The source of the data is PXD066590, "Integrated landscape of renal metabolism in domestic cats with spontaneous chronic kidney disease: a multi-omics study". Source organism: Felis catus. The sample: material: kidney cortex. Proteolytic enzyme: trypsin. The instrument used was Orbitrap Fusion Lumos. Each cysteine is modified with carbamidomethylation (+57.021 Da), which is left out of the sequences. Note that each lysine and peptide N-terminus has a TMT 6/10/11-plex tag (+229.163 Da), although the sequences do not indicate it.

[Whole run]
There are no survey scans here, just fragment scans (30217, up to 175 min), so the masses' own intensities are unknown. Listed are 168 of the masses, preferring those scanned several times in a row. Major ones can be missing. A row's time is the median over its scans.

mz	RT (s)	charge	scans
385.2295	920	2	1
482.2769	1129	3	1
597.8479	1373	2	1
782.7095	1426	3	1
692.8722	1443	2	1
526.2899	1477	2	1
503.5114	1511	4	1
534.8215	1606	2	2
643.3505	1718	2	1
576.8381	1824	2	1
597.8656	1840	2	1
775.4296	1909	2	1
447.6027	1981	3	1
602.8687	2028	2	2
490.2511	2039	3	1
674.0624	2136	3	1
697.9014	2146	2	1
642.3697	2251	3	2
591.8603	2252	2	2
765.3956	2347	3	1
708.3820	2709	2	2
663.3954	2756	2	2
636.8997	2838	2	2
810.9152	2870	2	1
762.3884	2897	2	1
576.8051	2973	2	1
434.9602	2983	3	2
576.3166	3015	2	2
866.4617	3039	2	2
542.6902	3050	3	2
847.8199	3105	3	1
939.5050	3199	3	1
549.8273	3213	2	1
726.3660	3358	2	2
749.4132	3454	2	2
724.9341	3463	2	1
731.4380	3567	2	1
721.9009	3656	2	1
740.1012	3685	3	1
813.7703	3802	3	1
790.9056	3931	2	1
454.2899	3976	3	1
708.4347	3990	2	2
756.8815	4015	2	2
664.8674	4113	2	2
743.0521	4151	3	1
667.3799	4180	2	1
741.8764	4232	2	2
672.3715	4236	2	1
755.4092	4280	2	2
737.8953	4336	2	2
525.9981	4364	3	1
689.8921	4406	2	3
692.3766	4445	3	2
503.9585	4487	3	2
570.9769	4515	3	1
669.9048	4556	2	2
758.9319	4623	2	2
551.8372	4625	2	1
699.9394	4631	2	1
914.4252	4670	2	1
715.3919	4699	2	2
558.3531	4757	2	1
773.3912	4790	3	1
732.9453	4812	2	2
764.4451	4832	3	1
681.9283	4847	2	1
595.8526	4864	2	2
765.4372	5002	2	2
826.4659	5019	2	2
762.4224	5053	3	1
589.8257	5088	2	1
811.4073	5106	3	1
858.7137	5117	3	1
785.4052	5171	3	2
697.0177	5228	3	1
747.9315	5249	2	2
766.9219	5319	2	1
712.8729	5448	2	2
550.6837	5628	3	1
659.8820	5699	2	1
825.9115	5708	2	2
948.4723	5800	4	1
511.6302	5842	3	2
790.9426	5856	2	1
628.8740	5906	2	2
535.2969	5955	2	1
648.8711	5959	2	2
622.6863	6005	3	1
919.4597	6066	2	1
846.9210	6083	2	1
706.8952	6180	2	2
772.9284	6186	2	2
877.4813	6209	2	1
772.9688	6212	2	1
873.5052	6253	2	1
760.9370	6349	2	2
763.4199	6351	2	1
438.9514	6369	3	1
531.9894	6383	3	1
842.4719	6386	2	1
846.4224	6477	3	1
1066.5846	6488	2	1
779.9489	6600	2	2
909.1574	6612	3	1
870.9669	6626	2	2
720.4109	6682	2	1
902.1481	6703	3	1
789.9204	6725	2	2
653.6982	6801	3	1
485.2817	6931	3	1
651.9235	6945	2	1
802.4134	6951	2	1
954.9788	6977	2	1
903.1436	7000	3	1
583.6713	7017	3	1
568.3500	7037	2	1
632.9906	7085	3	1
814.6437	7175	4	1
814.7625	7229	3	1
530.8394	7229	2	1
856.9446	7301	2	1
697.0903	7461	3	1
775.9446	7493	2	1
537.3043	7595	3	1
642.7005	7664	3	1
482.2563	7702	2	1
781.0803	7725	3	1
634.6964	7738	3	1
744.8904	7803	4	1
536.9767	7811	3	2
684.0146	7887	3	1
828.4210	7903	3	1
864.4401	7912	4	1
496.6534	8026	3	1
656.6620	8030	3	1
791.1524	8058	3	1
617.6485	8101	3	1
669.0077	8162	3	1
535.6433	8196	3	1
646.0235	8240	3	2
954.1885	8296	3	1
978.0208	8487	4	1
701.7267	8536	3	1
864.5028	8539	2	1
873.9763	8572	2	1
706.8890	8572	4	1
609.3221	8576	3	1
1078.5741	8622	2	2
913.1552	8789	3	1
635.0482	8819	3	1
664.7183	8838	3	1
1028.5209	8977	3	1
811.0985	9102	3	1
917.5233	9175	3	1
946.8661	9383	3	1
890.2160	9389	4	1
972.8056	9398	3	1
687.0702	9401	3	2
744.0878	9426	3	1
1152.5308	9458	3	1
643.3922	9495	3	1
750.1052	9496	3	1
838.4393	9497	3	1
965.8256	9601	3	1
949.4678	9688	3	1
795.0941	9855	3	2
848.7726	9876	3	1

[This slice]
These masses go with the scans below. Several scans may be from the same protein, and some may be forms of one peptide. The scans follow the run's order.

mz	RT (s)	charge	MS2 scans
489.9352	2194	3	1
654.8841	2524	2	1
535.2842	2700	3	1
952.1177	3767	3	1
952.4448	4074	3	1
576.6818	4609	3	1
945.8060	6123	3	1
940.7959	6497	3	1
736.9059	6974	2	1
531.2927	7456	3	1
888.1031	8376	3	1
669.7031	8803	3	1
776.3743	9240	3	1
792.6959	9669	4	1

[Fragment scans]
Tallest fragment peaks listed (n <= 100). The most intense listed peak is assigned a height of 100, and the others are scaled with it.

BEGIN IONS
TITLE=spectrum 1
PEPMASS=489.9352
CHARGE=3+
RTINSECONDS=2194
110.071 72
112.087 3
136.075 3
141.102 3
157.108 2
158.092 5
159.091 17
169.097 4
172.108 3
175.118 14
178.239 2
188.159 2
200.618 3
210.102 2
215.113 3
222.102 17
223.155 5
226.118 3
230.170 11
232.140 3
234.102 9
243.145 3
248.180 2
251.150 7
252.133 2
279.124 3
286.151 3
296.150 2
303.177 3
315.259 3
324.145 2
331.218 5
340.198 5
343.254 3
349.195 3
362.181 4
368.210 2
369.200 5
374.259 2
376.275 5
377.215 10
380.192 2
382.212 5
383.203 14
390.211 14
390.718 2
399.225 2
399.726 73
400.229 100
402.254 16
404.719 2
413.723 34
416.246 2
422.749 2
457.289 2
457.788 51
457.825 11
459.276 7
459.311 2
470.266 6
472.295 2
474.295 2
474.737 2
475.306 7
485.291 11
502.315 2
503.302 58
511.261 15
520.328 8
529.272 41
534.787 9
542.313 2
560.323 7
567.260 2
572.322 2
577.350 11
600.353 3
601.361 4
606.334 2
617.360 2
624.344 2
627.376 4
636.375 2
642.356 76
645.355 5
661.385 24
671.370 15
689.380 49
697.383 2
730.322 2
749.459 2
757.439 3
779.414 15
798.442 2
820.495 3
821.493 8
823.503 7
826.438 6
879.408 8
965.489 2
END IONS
Annotated peaks:
175.12  y1
232.14  y2
303.18  y3
400.23  y4
200.62  y4²⁺
529.27  y5
642.36  y6
779.41  y7
390.21  y7²⁺
965.49  y8
331.22  b1
402.25  b2
503.30  b3
689.38  b4
826.44  b5
413.72  b5²⁺
470.27  b6²⁺
534.79  b7²⁺
157.11  y1-H2O
158.09  y1-NH3
215.11  y2-NH3
286.15  y3-NH3
383.20  y4-NH3
511.26  y5-H2O
624.34  y6-H2O
474.74  y8-NH3²⁺
485.29  b3-H2O
671.37  b4-H2O
404.72  b5-H2O²⁺
374.26  a2
475.31  a3
661.39  a4
798.44  a5
141.10  internal-PA-CO
169.10  internal-PA
223.16  internal-HL-CO
226.12  internal-PAG
251.15  internal-HL
296.15  internal-WH-CO
324.15  internal-WH
362.18  internal-HLE-H2O
380.19  internal-HLE
110.07  Imm-H
112.09  Imm-R-NH3
159.09  Imm-W
230.17  intact tag
Call: TATWHLEPAGR
Assignment confidence: very strong
Source protein: Acyl-CoA thioesterase 2 (LOC101092274, A0ABI8A1C5)

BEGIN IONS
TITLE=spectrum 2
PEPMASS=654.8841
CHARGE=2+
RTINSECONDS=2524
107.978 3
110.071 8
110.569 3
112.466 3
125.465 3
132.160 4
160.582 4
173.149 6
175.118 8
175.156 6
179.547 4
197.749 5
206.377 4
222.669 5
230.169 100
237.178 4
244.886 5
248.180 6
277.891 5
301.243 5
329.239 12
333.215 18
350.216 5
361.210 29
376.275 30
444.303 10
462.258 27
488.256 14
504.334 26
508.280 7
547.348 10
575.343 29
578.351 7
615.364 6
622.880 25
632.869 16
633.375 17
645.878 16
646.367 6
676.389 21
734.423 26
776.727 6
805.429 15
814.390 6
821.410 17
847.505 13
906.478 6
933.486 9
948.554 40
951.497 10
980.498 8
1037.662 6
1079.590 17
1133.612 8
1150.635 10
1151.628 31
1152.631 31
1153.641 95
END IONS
Annotated peaks:
376.28  y1
504.33  y2
633.38  y3
734.42  y4
847.51  y5
948.55  y6
361.21  b1
462.26  b2
575.34  b3
676.39  b4
805.43  b5
933.49  b6
615.36  y3-H2O
333.22  a1
547.35  a3
645.88  precursor-H2O²⁺
646.37  precursor-NH3²⁺
230.17  intact tag
Call: MTITEQK
Assignment confidence: very strong
Source protein: ATP binding cassette subfamily D member 3 (ABCD3, A0ABI7Y4W8)

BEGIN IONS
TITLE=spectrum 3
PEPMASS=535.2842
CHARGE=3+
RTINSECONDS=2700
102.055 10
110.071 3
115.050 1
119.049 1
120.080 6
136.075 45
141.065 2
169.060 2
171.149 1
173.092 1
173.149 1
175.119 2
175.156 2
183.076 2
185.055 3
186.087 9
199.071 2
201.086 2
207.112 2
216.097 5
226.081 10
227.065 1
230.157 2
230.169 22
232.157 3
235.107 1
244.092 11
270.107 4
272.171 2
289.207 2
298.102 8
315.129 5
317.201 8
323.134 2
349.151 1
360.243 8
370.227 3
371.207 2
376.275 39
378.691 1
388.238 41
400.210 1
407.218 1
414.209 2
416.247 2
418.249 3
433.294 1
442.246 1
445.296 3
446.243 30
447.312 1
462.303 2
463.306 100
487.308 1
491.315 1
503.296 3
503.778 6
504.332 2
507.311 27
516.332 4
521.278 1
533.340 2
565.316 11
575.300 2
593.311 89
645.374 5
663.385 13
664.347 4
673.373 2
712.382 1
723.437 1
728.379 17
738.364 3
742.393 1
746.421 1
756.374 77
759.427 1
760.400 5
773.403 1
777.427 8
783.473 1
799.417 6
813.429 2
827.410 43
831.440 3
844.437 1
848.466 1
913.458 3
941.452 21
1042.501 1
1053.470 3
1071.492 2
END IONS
Annotated peaks:
376.28  y1
463.31  y2
232.16  y2²⁺
663.39  y4
777.43  y5
848.47  y6
317.20  b1
446.24  b2
593.31  b3
756.37  b4
827.41  b5
941.45  b6
445.30  y2-H2O
516.33  y3-H2O
645.37  y4-H2O
760.40  y5-NH3
831.44  y6-NH3
575.30  b3-H2O
738.36  b4-H2O
1053.47  b7-NH3
289.21  a1
418.25  a2
565.32  a3
728.38  a4
799.42  a5
913.46  a6
173.09  internal-EA-CO
183.08  internal-EA-H2O
186.09  internal-AN
201.09  internal-EA
207.11  internal-YA-CO
216.10  internal-NE-CO
226.08  internal-NE-H2O
235.11  internal-YA
244.09  internal-NE
315.13  internal-ANE
349.15  internal-YAN
102.06  Imm-E
120.08  Imm-F
136.08  Imm-Y
230.17  intact tag
Call: SEFYANEASK
Assignment confidence: very strong
Source protein: Acyl-CoA thioesterase 2 (LOC101092274, A0ABI8A1C5)

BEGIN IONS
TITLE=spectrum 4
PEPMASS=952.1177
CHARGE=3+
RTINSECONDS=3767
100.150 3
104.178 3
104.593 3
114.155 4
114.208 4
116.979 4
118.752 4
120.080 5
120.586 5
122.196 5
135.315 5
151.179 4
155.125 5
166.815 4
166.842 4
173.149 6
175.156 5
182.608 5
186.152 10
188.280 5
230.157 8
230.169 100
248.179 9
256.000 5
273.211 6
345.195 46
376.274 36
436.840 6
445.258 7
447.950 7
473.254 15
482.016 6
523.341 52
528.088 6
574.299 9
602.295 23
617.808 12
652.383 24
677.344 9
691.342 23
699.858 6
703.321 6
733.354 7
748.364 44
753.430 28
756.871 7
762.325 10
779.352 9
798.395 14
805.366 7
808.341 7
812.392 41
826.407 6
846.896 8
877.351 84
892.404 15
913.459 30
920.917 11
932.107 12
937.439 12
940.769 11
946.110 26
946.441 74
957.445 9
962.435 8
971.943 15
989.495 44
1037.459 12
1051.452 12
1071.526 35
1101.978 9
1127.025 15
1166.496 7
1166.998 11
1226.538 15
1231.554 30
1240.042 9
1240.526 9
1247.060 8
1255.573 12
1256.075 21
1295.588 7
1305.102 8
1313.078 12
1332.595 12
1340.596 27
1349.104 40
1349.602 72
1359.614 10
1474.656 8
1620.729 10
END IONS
Annotated peaks:
376.27  y1
523.34  y2
652.38  y3
753.43  y4
913.46  y5
1071.53  y7
1231.55  y8
1359.61  y9
1620.73  y11
989.50  y12²⁺
1127.03  y14²⁺
1255.57  y16²⁺
345.20  b1
473.25  b2
602.30  b3
762.33  b4
877.35  b5
617.81  b6²⁺
691.34  b7²⁺
748.36  b8²⁺
812.39  b9²⁺
892.40  b10²⁺
920.92  b11²⁺
1051.45  b13²⁺
1101.98  b14²⁺
1166.50  b15²⁺
1240.04  b16²⁺
1247.06  y16-NH3²⁺
962.44  b12-H2O²⁺
445.26  a2
574.30  a3
946.11  precursor-H2O³⁺
946.44  precursor-NH3³⁺
120.08  Imm-F
230.17  intact tag
1167.00  b15²⁺ isotope
1256.08  y16²⁺ isotope
Call: DQECDKFNQCGTCTEFK
Assignment confidence: very strong
Source protein: cathepsin X (CTSZ, A0ABI7WAH0)

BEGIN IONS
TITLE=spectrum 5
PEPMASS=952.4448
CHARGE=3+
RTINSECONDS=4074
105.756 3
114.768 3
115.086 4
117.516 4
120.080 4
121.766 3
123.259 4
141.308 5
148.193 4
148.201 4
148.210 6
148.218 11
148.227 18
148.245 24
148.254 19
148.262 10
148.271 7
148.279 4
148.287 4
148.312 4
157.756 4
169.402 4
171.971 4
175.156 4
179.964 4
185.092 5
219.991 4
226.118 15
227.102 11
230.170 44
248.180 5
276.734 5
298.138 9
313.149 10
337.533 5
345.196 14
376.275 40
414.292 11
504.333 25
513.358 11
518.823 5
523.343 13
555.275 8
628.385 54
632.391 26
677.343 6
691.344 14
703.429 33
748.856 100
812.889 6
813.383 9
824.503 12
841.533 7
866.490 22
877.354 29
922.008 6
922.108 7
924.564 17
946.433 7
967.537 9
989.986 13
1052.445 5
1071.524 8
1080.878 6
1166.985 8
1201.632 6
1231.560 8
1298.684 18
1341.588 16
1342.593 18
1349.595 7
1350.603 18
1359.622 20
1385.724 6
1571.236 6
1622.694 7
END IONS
Against scan 4, this peptide measures about 0.98 Da heavier. The peaks in common include that scan's b1, b5, b7²⁺, y1, y2, y7, y8 and y9. Moved by the same mass, divided by the ion's charge: that scan's b8²⁺ to 748.86, b9²⁺ to 812.89, b15²⁺ to 1166.99, y12²⁺ to 989.99.
Annotated peaks:
376.28  y1
523.34  y2
1071.52  y7
1231.56  y8
1359.62  y9
989.99  y12²⁺
345.20  b1
877.35  b5
691.34  b7²⁺
748.86  b8²⁺
812.89  b9²⁺
1166.99  b15²⁺
1342.59  y9-NH3
946.43  precursor-H2O³⁺
120.08  Imm-F
230.17  intact tag
Call: DQECDKFN(deam)QCGTCTEFK
Assignment confidence: very strong
Source protein: cathepsin X (CTSZ, A0ABI7WAH0)

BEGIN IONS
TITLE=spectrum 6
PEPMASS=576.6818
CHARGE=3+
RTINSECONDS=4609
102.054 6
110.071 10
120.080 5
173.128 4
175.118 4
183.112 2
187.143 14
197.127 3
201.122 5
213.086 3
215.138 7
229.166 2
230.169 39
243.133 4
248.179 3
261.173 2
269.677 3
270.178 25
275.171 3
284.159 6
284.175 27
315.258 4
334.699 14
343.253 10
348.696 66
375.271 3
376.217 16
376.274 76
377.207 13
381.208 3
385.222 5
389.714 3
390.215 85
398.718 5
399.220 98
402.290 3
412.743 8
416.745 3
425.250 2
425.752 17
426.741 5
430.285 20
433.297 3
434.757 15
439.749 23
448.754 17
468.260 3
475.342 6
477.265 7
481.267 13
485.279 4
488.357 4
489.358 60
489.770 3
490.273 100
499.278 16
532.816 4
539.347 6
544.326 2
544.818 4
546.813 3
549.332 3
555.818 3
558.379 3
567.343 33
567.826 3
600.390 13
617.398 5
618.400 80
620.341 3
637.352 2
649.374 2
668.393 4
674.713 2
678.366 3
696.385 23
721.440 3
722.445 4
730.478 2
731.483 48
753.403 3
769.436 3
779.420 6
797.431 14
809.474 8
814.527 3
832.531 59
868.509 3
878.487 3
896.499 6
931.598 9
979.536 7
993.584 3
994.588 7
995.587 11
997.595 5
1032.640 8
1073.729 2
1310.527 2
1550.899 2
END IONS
Annotated peaks:
376.27  y1
489.36  y2
618.40  y3
731.48  y4
832.53  y5
931.60  y6
1032.64  y7
343.25  b1
430.29  b2
567.34  b3
284.18  b3²⁺
696.39  b4
348.70  b4²⁺
797.43  b5
399.22  b5²⁺
896.50  b6
448.75  b6²⁺
499.28  b7²⁺
555.82  b8²⁺
620.34  b9²⁺
600.39  y3-H2O
814.53  y5-H2O
549.33  b3-H2O
275.17  b3-H2O²⁺
779.42  b5-H2O
390.22  b5-H2O²⁺
878.49  b6-H2O
439.75  b6-H2O²⁺
979.54  b7-H2O
490.27  b7-H2O²⁺
546.81  b8-H2O²⁺
315.26  a1
402.29  a2
539.35  a3
668.39  a4
769.44  a5
868.51  a6
173.13  internal-TV-CO
183.11  internal-TV-H2O
187.14  internal-TI-CO
197.13  internal-TI-H2O
201.12  internal-TV
215.14  internal-TI
243.13  internal-IE
102.05  Imm-E
110.07  Imm-H
230.17  intact tag
Call: LSHETVTIELK
Assignment confidence: very strong
Source protein: Small nuclear ribonucleoprotein Sm D1 (SNRPD1, A0ABI7WNU5)

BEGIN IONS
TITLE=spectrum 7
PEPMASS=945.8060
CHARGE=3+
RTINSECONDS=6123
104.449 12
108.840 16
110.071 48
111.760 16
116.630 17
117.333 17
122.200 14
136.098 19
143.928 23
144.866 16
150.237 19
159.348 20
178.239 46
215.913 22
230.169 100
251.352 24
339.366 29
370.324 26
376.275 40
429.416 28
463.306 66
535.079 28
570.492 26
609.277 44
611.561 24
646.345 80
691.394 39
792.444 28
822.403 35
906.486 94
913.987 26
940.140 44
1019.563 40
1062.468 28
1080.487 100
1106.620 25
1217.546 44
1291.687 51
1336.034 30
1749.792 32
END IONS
Annotated peaks:
376.28  y1
463.31  y2
822.40  y5
1080.49  y7
1217.55  y8
609.28  y8²⁺
691.39  b4
792.44  b5
906.49  b6
1019.56  b7
1291.69  b10
1062.47  y7-H2O
110.07  Imm-H
230.17  intact tag
Call: LANYTNLSQGVVEHEEDEDSK
Assignment confidence: very strong
Source protein: Solute carrier family 12 member 7 (SLC12A7, A0ABI7VQ49)

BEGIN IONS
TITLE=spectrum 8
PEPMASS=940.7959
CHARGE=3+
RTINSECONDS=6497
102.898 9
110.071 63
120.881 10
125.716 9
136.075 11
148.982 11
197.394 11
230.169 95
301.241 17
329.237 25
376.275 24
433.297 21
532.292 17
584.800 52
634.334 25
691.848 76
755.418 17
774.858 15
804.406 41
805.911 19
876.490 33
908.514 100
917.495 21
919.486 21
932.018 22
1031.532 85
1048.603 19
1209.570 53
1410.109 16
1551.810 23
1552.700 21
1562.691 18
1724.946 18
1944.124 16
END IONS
Annotated peaks:
376.28  y1
433.30  y2
1209.57  y8
1552.70  y11
804.41  b5
917.50  b6
1031.53  b7
584.80  b8²⁺
634.33  b9²⁺
691.85  b10²⁺
532.29  a3
110.07  Imm-H
230.17  intact tag
Call: ENSPFINHVDVEPENCFEGK picked at isotope +1
Assignment confidence: strong
Source protein: Solute carrier family 12 member 7 (SLC12A7, A0ABI7VQ49)

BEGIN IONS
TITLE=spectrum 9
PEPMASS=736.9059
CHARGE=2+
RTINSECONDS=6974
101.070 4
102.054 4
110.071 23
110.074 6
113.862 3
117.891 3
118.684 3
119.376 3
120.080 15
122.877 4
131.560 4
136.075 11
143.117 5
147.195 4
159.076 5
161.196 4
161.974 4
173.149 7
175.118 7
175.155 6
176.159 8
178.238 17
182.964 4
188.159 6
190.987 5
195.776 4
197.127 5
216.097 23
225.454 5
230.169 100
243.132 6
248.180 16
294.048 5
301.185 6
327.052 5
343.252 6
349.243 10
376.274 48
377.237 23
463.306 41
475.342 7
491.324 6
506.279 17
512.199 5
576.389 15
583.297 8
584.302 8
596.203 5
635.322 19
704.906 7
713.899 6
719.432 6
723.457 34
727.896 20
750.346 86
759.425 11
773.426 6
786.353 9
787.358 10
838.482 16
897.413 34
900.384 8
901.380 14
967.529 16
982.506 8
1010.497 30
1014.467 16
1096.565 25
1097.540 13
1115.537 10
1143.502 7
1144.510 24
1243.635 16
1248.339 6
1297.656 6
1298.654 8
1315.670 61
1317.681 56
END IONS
Annotated peaks:
376.27  y1
463.31  y2
576.39  y3
723.46  y4
838.48  y5
967.53  y6
1096.57  y7
377.24  b1
506.28  b2
635.32  b3
750.35  b4
897.41  b5
1010.50  b6
1097.54  b7
349.24  a1
982.51  a6
727.90  precursor-H2O²⁺
102.05  Imm-E
120.08  Imm-F
230.17  intact tag
Call: FEEDFISK
Assignment confidence: very strong
Source protein: Sorting nexin 18 (SNX18, A0ABI7XP75)

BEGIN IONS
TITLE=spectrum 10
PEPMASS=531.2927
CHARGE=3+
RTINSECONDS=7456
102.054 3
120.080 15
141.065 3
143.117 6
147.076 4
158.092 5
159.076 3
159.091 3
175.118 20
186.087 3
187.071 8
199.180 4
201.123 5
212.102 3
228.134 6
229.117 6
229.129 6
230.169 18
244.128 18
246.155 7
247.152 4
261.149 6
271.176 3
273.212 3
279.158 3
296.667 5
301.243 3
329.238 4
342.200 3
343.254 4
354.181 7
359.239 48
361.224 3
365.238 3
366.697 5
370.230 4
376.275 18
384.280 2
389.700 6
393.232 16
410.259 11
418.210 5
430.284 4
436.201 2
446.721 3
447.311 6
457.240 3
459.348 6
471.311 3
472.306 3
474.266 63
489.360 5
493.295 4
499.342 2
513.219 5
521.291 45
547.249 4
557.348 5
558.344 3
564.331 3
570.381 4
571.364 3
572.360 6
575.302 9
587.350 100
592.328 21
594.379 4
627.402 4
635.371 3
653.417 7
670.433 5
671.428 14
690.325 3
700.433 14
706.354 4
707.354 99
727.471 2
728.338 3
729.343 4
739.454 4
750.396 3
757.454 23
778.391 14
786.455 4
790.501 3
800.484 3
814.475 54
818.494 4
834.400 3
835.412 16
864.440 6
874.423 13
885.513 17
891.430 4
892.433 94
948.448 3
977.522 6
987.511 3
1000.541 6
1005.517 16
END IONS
Annotated peaks:
175.12  y1
246.16  y2
359.24  y3
474.27  y4
587.35  y5
700.43  y6
757.45  y7
814.48  y8
885.51  y9
1000.54  y10
393.23  b1
521.29  b2
592.33  b3
707.35  b4
778.39  b5
835.41  b6
892.43  b7
1005.52  b8
158.09  y1-NH3
229.13  y2-NH3
457.24  y4-NH3
370.23  y7-H2O²⁺
575.30  b3-NH3
690.33  b4-NH3
874.42  b7-H2O
987.51  b8-H2O
365.24  a1
493.30  a2
564.33  a3
750.40  a5
864.44  a7
977.52  a8
159.08  internal-AD-CO
186.09  internal-AGG
187.07  internal-AD
201.12  internal-LD-CO
228.13  internal-GGL
229.12  internal-LD
342.20  internal-LLD
230.17  intact tag
Call: YQADAGGLLDLAR
Assignment confidence: very strong
Source protein: Acyl-CoA thioesterase 2 (LOC101092274, A0ABI8A1C5)

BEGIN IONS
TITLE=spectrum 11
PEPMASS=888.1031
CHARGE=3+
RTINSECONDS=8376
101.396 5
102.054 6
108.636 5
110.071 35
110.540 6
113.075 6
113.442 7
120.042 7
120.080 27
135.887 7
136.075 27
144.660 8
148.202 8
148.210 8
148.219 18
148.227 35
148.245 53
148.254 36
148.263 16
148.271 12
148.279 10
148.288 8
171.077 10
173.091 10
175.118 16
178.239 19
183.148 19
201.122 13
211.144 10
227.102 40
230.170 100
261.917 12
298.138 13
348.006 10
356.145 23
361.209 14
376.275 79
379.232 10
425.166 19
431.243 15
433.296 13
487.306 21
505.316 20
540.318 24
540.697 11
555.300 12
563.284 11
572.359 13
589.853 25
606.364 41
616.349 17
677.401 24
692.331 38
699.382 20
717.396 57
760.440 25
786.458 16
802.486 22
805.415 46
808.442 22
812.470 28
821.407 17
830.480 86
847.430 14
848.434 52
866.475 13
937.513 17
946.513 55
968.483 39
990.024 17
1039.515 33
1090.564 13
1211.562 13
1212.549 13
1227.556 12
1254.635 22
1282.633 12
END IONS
Annotated peaks:
376.28  y1
505.32  y2
606.36  y3
677.40  y4
937.51  y6
361.21  b1
563.28  b3
692.33  b4
805.42  b5
968.48  b6
1039.52  b7
1211.56  b9
487.31  y2-H2O
760.44  y5-CH4SO
102.05  Imm-E
136.08  Imm-Y
230.17  intact tag
Call: MMAEIYAN(deam)GPISCGIM(ox)ATEK
Assignment confidence: strong
Source protein: cathepsin X (CTSZ, A0ABI7WAH0)

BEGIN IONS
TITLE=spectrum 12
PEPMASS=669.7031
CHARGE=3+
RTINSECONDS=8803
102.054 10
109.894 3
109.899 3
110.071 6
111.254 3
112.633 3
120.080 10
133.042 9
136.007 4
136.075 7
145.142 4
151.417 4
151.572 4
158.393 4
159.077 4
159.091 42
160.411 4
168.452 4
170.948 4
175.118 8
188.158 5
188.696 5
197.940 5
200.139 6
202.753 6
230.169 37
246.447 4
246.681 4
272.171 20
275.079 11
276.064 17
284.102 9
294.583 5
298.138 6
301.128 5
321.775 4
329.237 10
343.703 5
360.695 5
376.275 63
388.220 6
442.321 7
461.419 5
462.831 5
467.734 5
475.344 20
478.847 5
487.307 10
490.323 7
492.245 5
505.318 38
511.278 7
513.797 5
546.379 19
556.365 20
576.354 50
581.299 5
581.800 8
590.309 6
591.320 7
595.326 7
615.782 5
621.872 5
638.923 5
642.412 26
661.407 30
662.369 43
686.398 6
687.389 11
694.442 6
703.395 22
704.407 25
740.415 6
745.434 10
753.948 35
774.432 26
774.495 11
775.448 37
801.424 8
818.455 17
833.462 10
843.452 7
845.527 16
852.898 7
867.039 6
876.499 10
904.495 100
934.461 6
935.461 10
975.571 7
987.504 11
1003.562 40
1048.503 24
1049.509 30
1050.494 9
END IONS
Annotated peaks:
376.28  y1
505.32  y2
576.35  y3
704.41  y4
818.46  y5
490.32  b2
662.37  b4
775.45  b5
904.50  b6
1003.56  b7
487.31  y2-H2O
686.40  y4-H2O
687.39  y4-NH3
343.70  y4-H2O²⁺
801.42  y5-NH3
987.50  y6-NH3
876.50  a6
975.57  a7
301.13  internal-WN
102.05  Imm-E
120.08  Imm-F
159.09  Imm-W
230.17  intact tag
Call: FLGDIEVWNQAEK
Assignment confidence: very strong
Source protein: threonine--tRNA ligase (TARS1, A0ABI7Z6J8)

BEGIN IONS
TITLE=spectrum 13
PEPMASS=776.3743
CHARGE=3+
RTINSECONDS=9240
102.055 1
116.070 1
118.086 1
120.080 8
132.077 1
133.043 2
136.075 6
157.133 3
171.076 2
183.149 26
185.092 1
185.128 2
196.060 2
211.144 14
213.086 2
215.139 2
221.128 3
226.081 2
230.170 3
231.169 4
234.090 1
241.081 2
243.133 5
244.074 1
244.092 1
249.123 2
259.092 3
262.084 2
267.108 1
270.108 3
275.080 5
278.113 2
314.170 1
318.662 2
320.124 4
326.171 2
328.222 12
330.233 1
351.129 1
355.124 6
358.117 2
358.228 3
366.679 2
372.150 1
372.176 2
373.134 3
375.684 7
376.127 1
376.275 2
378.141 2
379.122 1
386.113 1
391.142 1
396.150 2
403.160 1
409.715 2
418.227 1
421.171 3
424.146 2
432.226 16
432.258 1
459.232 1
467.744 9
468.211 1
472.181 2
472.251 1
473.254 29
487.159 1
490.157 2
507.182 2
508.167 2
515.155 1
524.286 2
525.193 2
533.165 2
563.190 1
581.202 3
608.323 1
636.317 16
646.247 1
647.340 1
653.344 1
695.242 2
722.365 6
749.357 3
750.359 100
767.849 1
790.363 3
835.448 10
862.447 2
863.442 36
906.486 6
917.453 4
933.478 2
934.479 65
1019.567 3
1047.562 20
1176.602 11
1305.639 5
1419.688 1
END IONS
Annotated peaks:
118.09  y1
231.17  y2
328.22  y3
647.34  y6
358.23  b2
473.25  b3
636.32  b4
750.36  b5
863.44  b6
934.48  b7
1047.56  b8
1176.60  b9
1305.64  b10
1419.69  b11
917.45  b7-NH3
330.23  a2
608.32  a4
722.37  a5
835.45  a6
906.49  a7
1019.57  a8
157.13  internal-LA-CO
183.15  internal-PI-CO
185.09  internal-DP-CO
185.13  internal-LA
211.14  internal-PI
213.09  internal-DP
215.14  internal-IE-CO
221.13  internal-TF-CO
226.08  internal-EN-H2O
234.09  internal-CT-CO
241.08  internal-EE-H2O
243.13  internal-IE
244.07  internal-CT-H2O
244.09  internal-EN
249.12  internal-TF
259.09  internal-EE
262.08  internal-CT
270.11  internal-GDP
275.08  internal-NC
278.11  internal-YN
314.17  internal-AIE
320.12  internal-FGD
326.17  internal-DPI
355.12  internal-EEN-H2O
358.12  internal-NCT-H2O
372.18  internal-IEE
373.13  internal-EEN
376.13  internal-NCT
421.17  internal-TFGD
533.17  internal-EENC
102.06  Imm-E
120.08  Imm-F
133.04  Imm-C(cam)
136.08  Imm-Y
230.17  intact tag
Call: GADYNLAIEENCTFGDPIV
Assignment confidence: very strong
Source protein: cathepsin X (CTSZ, A0ABI7WAH0)

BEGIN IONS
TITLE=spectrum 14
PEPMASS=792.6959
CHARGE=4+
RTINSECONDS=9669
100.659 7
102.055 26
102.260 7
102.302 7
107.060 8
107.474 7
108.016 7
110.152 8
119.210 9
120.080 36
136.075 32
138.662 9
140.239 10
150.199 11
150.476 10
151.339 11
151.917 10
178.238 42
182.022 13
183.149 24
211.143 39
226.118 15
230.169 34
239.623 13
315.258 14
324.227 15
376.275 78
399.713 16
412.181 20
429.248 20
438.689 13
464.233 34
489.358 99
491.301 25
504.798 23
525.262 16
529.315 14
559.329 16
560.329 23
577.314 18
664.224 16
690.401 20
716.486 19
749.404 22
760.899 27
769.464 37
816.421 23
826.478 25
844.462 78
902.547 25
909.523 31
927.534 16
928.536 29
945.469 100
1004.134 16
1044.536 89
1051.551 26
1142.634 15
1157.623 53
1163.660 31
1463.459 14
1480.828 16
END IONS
Annotated peaks:
376.28  y1
489.36  y2
716.49  y4
902.55  y6
1163.66  y8
844.46  y14²⁺
529.32  b3
816.42  b6
945.47  b7
1044.54  b8
1157.62  b9
183.15  internal-IP-CO
211.14  internal-IP
226.12  internal-PGA
324.23  internal-IPL
412.18  internal-PGAGE
525.26  internal-PGAGEI
102.06  Imm-E
120.08  Imm-F
230.17  intact tag
Call: GIEEGTEVIPLIPGAGEIFNADNIIK
Assignment confidence: strong
Source protein: ATP binding cassette subfamily D member 3 (ABCD3, A0ABI7Y4W8)

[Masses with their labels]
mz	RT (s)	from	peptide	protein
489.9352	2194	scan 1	TATWHLEPAGR	Acyl-CoA thioesterase 2 (A0ABI8A1C5)
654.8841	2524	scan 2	MTITEQK	ABCD3
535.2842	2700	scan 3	SEFYANEASK	Acyl-CoA thioesterase 2 (A0ABI8A1C5)
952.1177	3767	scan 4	DQECDKFNQCGTCTEFK	CTSZ
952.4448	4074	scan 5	DQECDKFN(deam)QCGTCTEFK	CTSZ
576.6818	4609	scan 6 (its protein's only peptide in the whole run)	LSHETVTIELK	SNRPD1 (rests on one peptide)
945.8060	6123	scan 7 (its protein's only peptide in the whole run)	LANYTNLSQGVVEHEEDEDSK	SLC12A7 (rests on one peptide)
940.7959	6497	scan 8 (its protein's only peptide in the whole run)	ENSPFINHVDVEPENCFEGK picked at isotope +1	SLC12A7 (rests on one peptide)
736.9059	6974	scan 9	FEEDFISK	SNX18
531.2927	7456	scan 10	YQADAGGLLDLAR	Acyl-CoA thioesterase 2 (A0ABI8A1C5)
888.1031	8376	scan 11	MMAEIYAN(deam)GPISCGIM(ox)ATEK	CTSZ
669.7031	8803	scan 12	FLGDIEVWNQAEK	TARS1
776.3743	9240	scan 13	GADYNLAIEENCTFGDPIV	CTSZ
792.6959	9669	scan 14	GIEEGTEVIPLIPGAGEIFNADNIIK	ABCD3

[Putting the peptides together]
- Scans 1, 3 and 10: 3 peptides of Acyl-CoA thioesterase 2 (LOC101092274, A0ABI8A1C5). These scans cover residues 40-50, 90-102 and 369-378 of its 457 residues.
- Scans 2 and 14: 2 peptides of ATP binding cassette subfamily D member 3 (ABCD3, A0ABI7Y4W8). These scans cover residues 268-274 and 431-456 of its 674 residues.
- Scans 4, 5, 11 and 13: 3 peptides of cathepsin X (CTSZ, A0ABI7WAH0). These scans cover residues 216-232, 257-276 and 340-358 of its 358 residues.
- Scans 7 and 8: 2 peptides of Solute carrier family 12 member 7 (SLC12A7, A0ABI7VQ49). These scans cover residues 70-89 and 111-131 of its 1110 residues.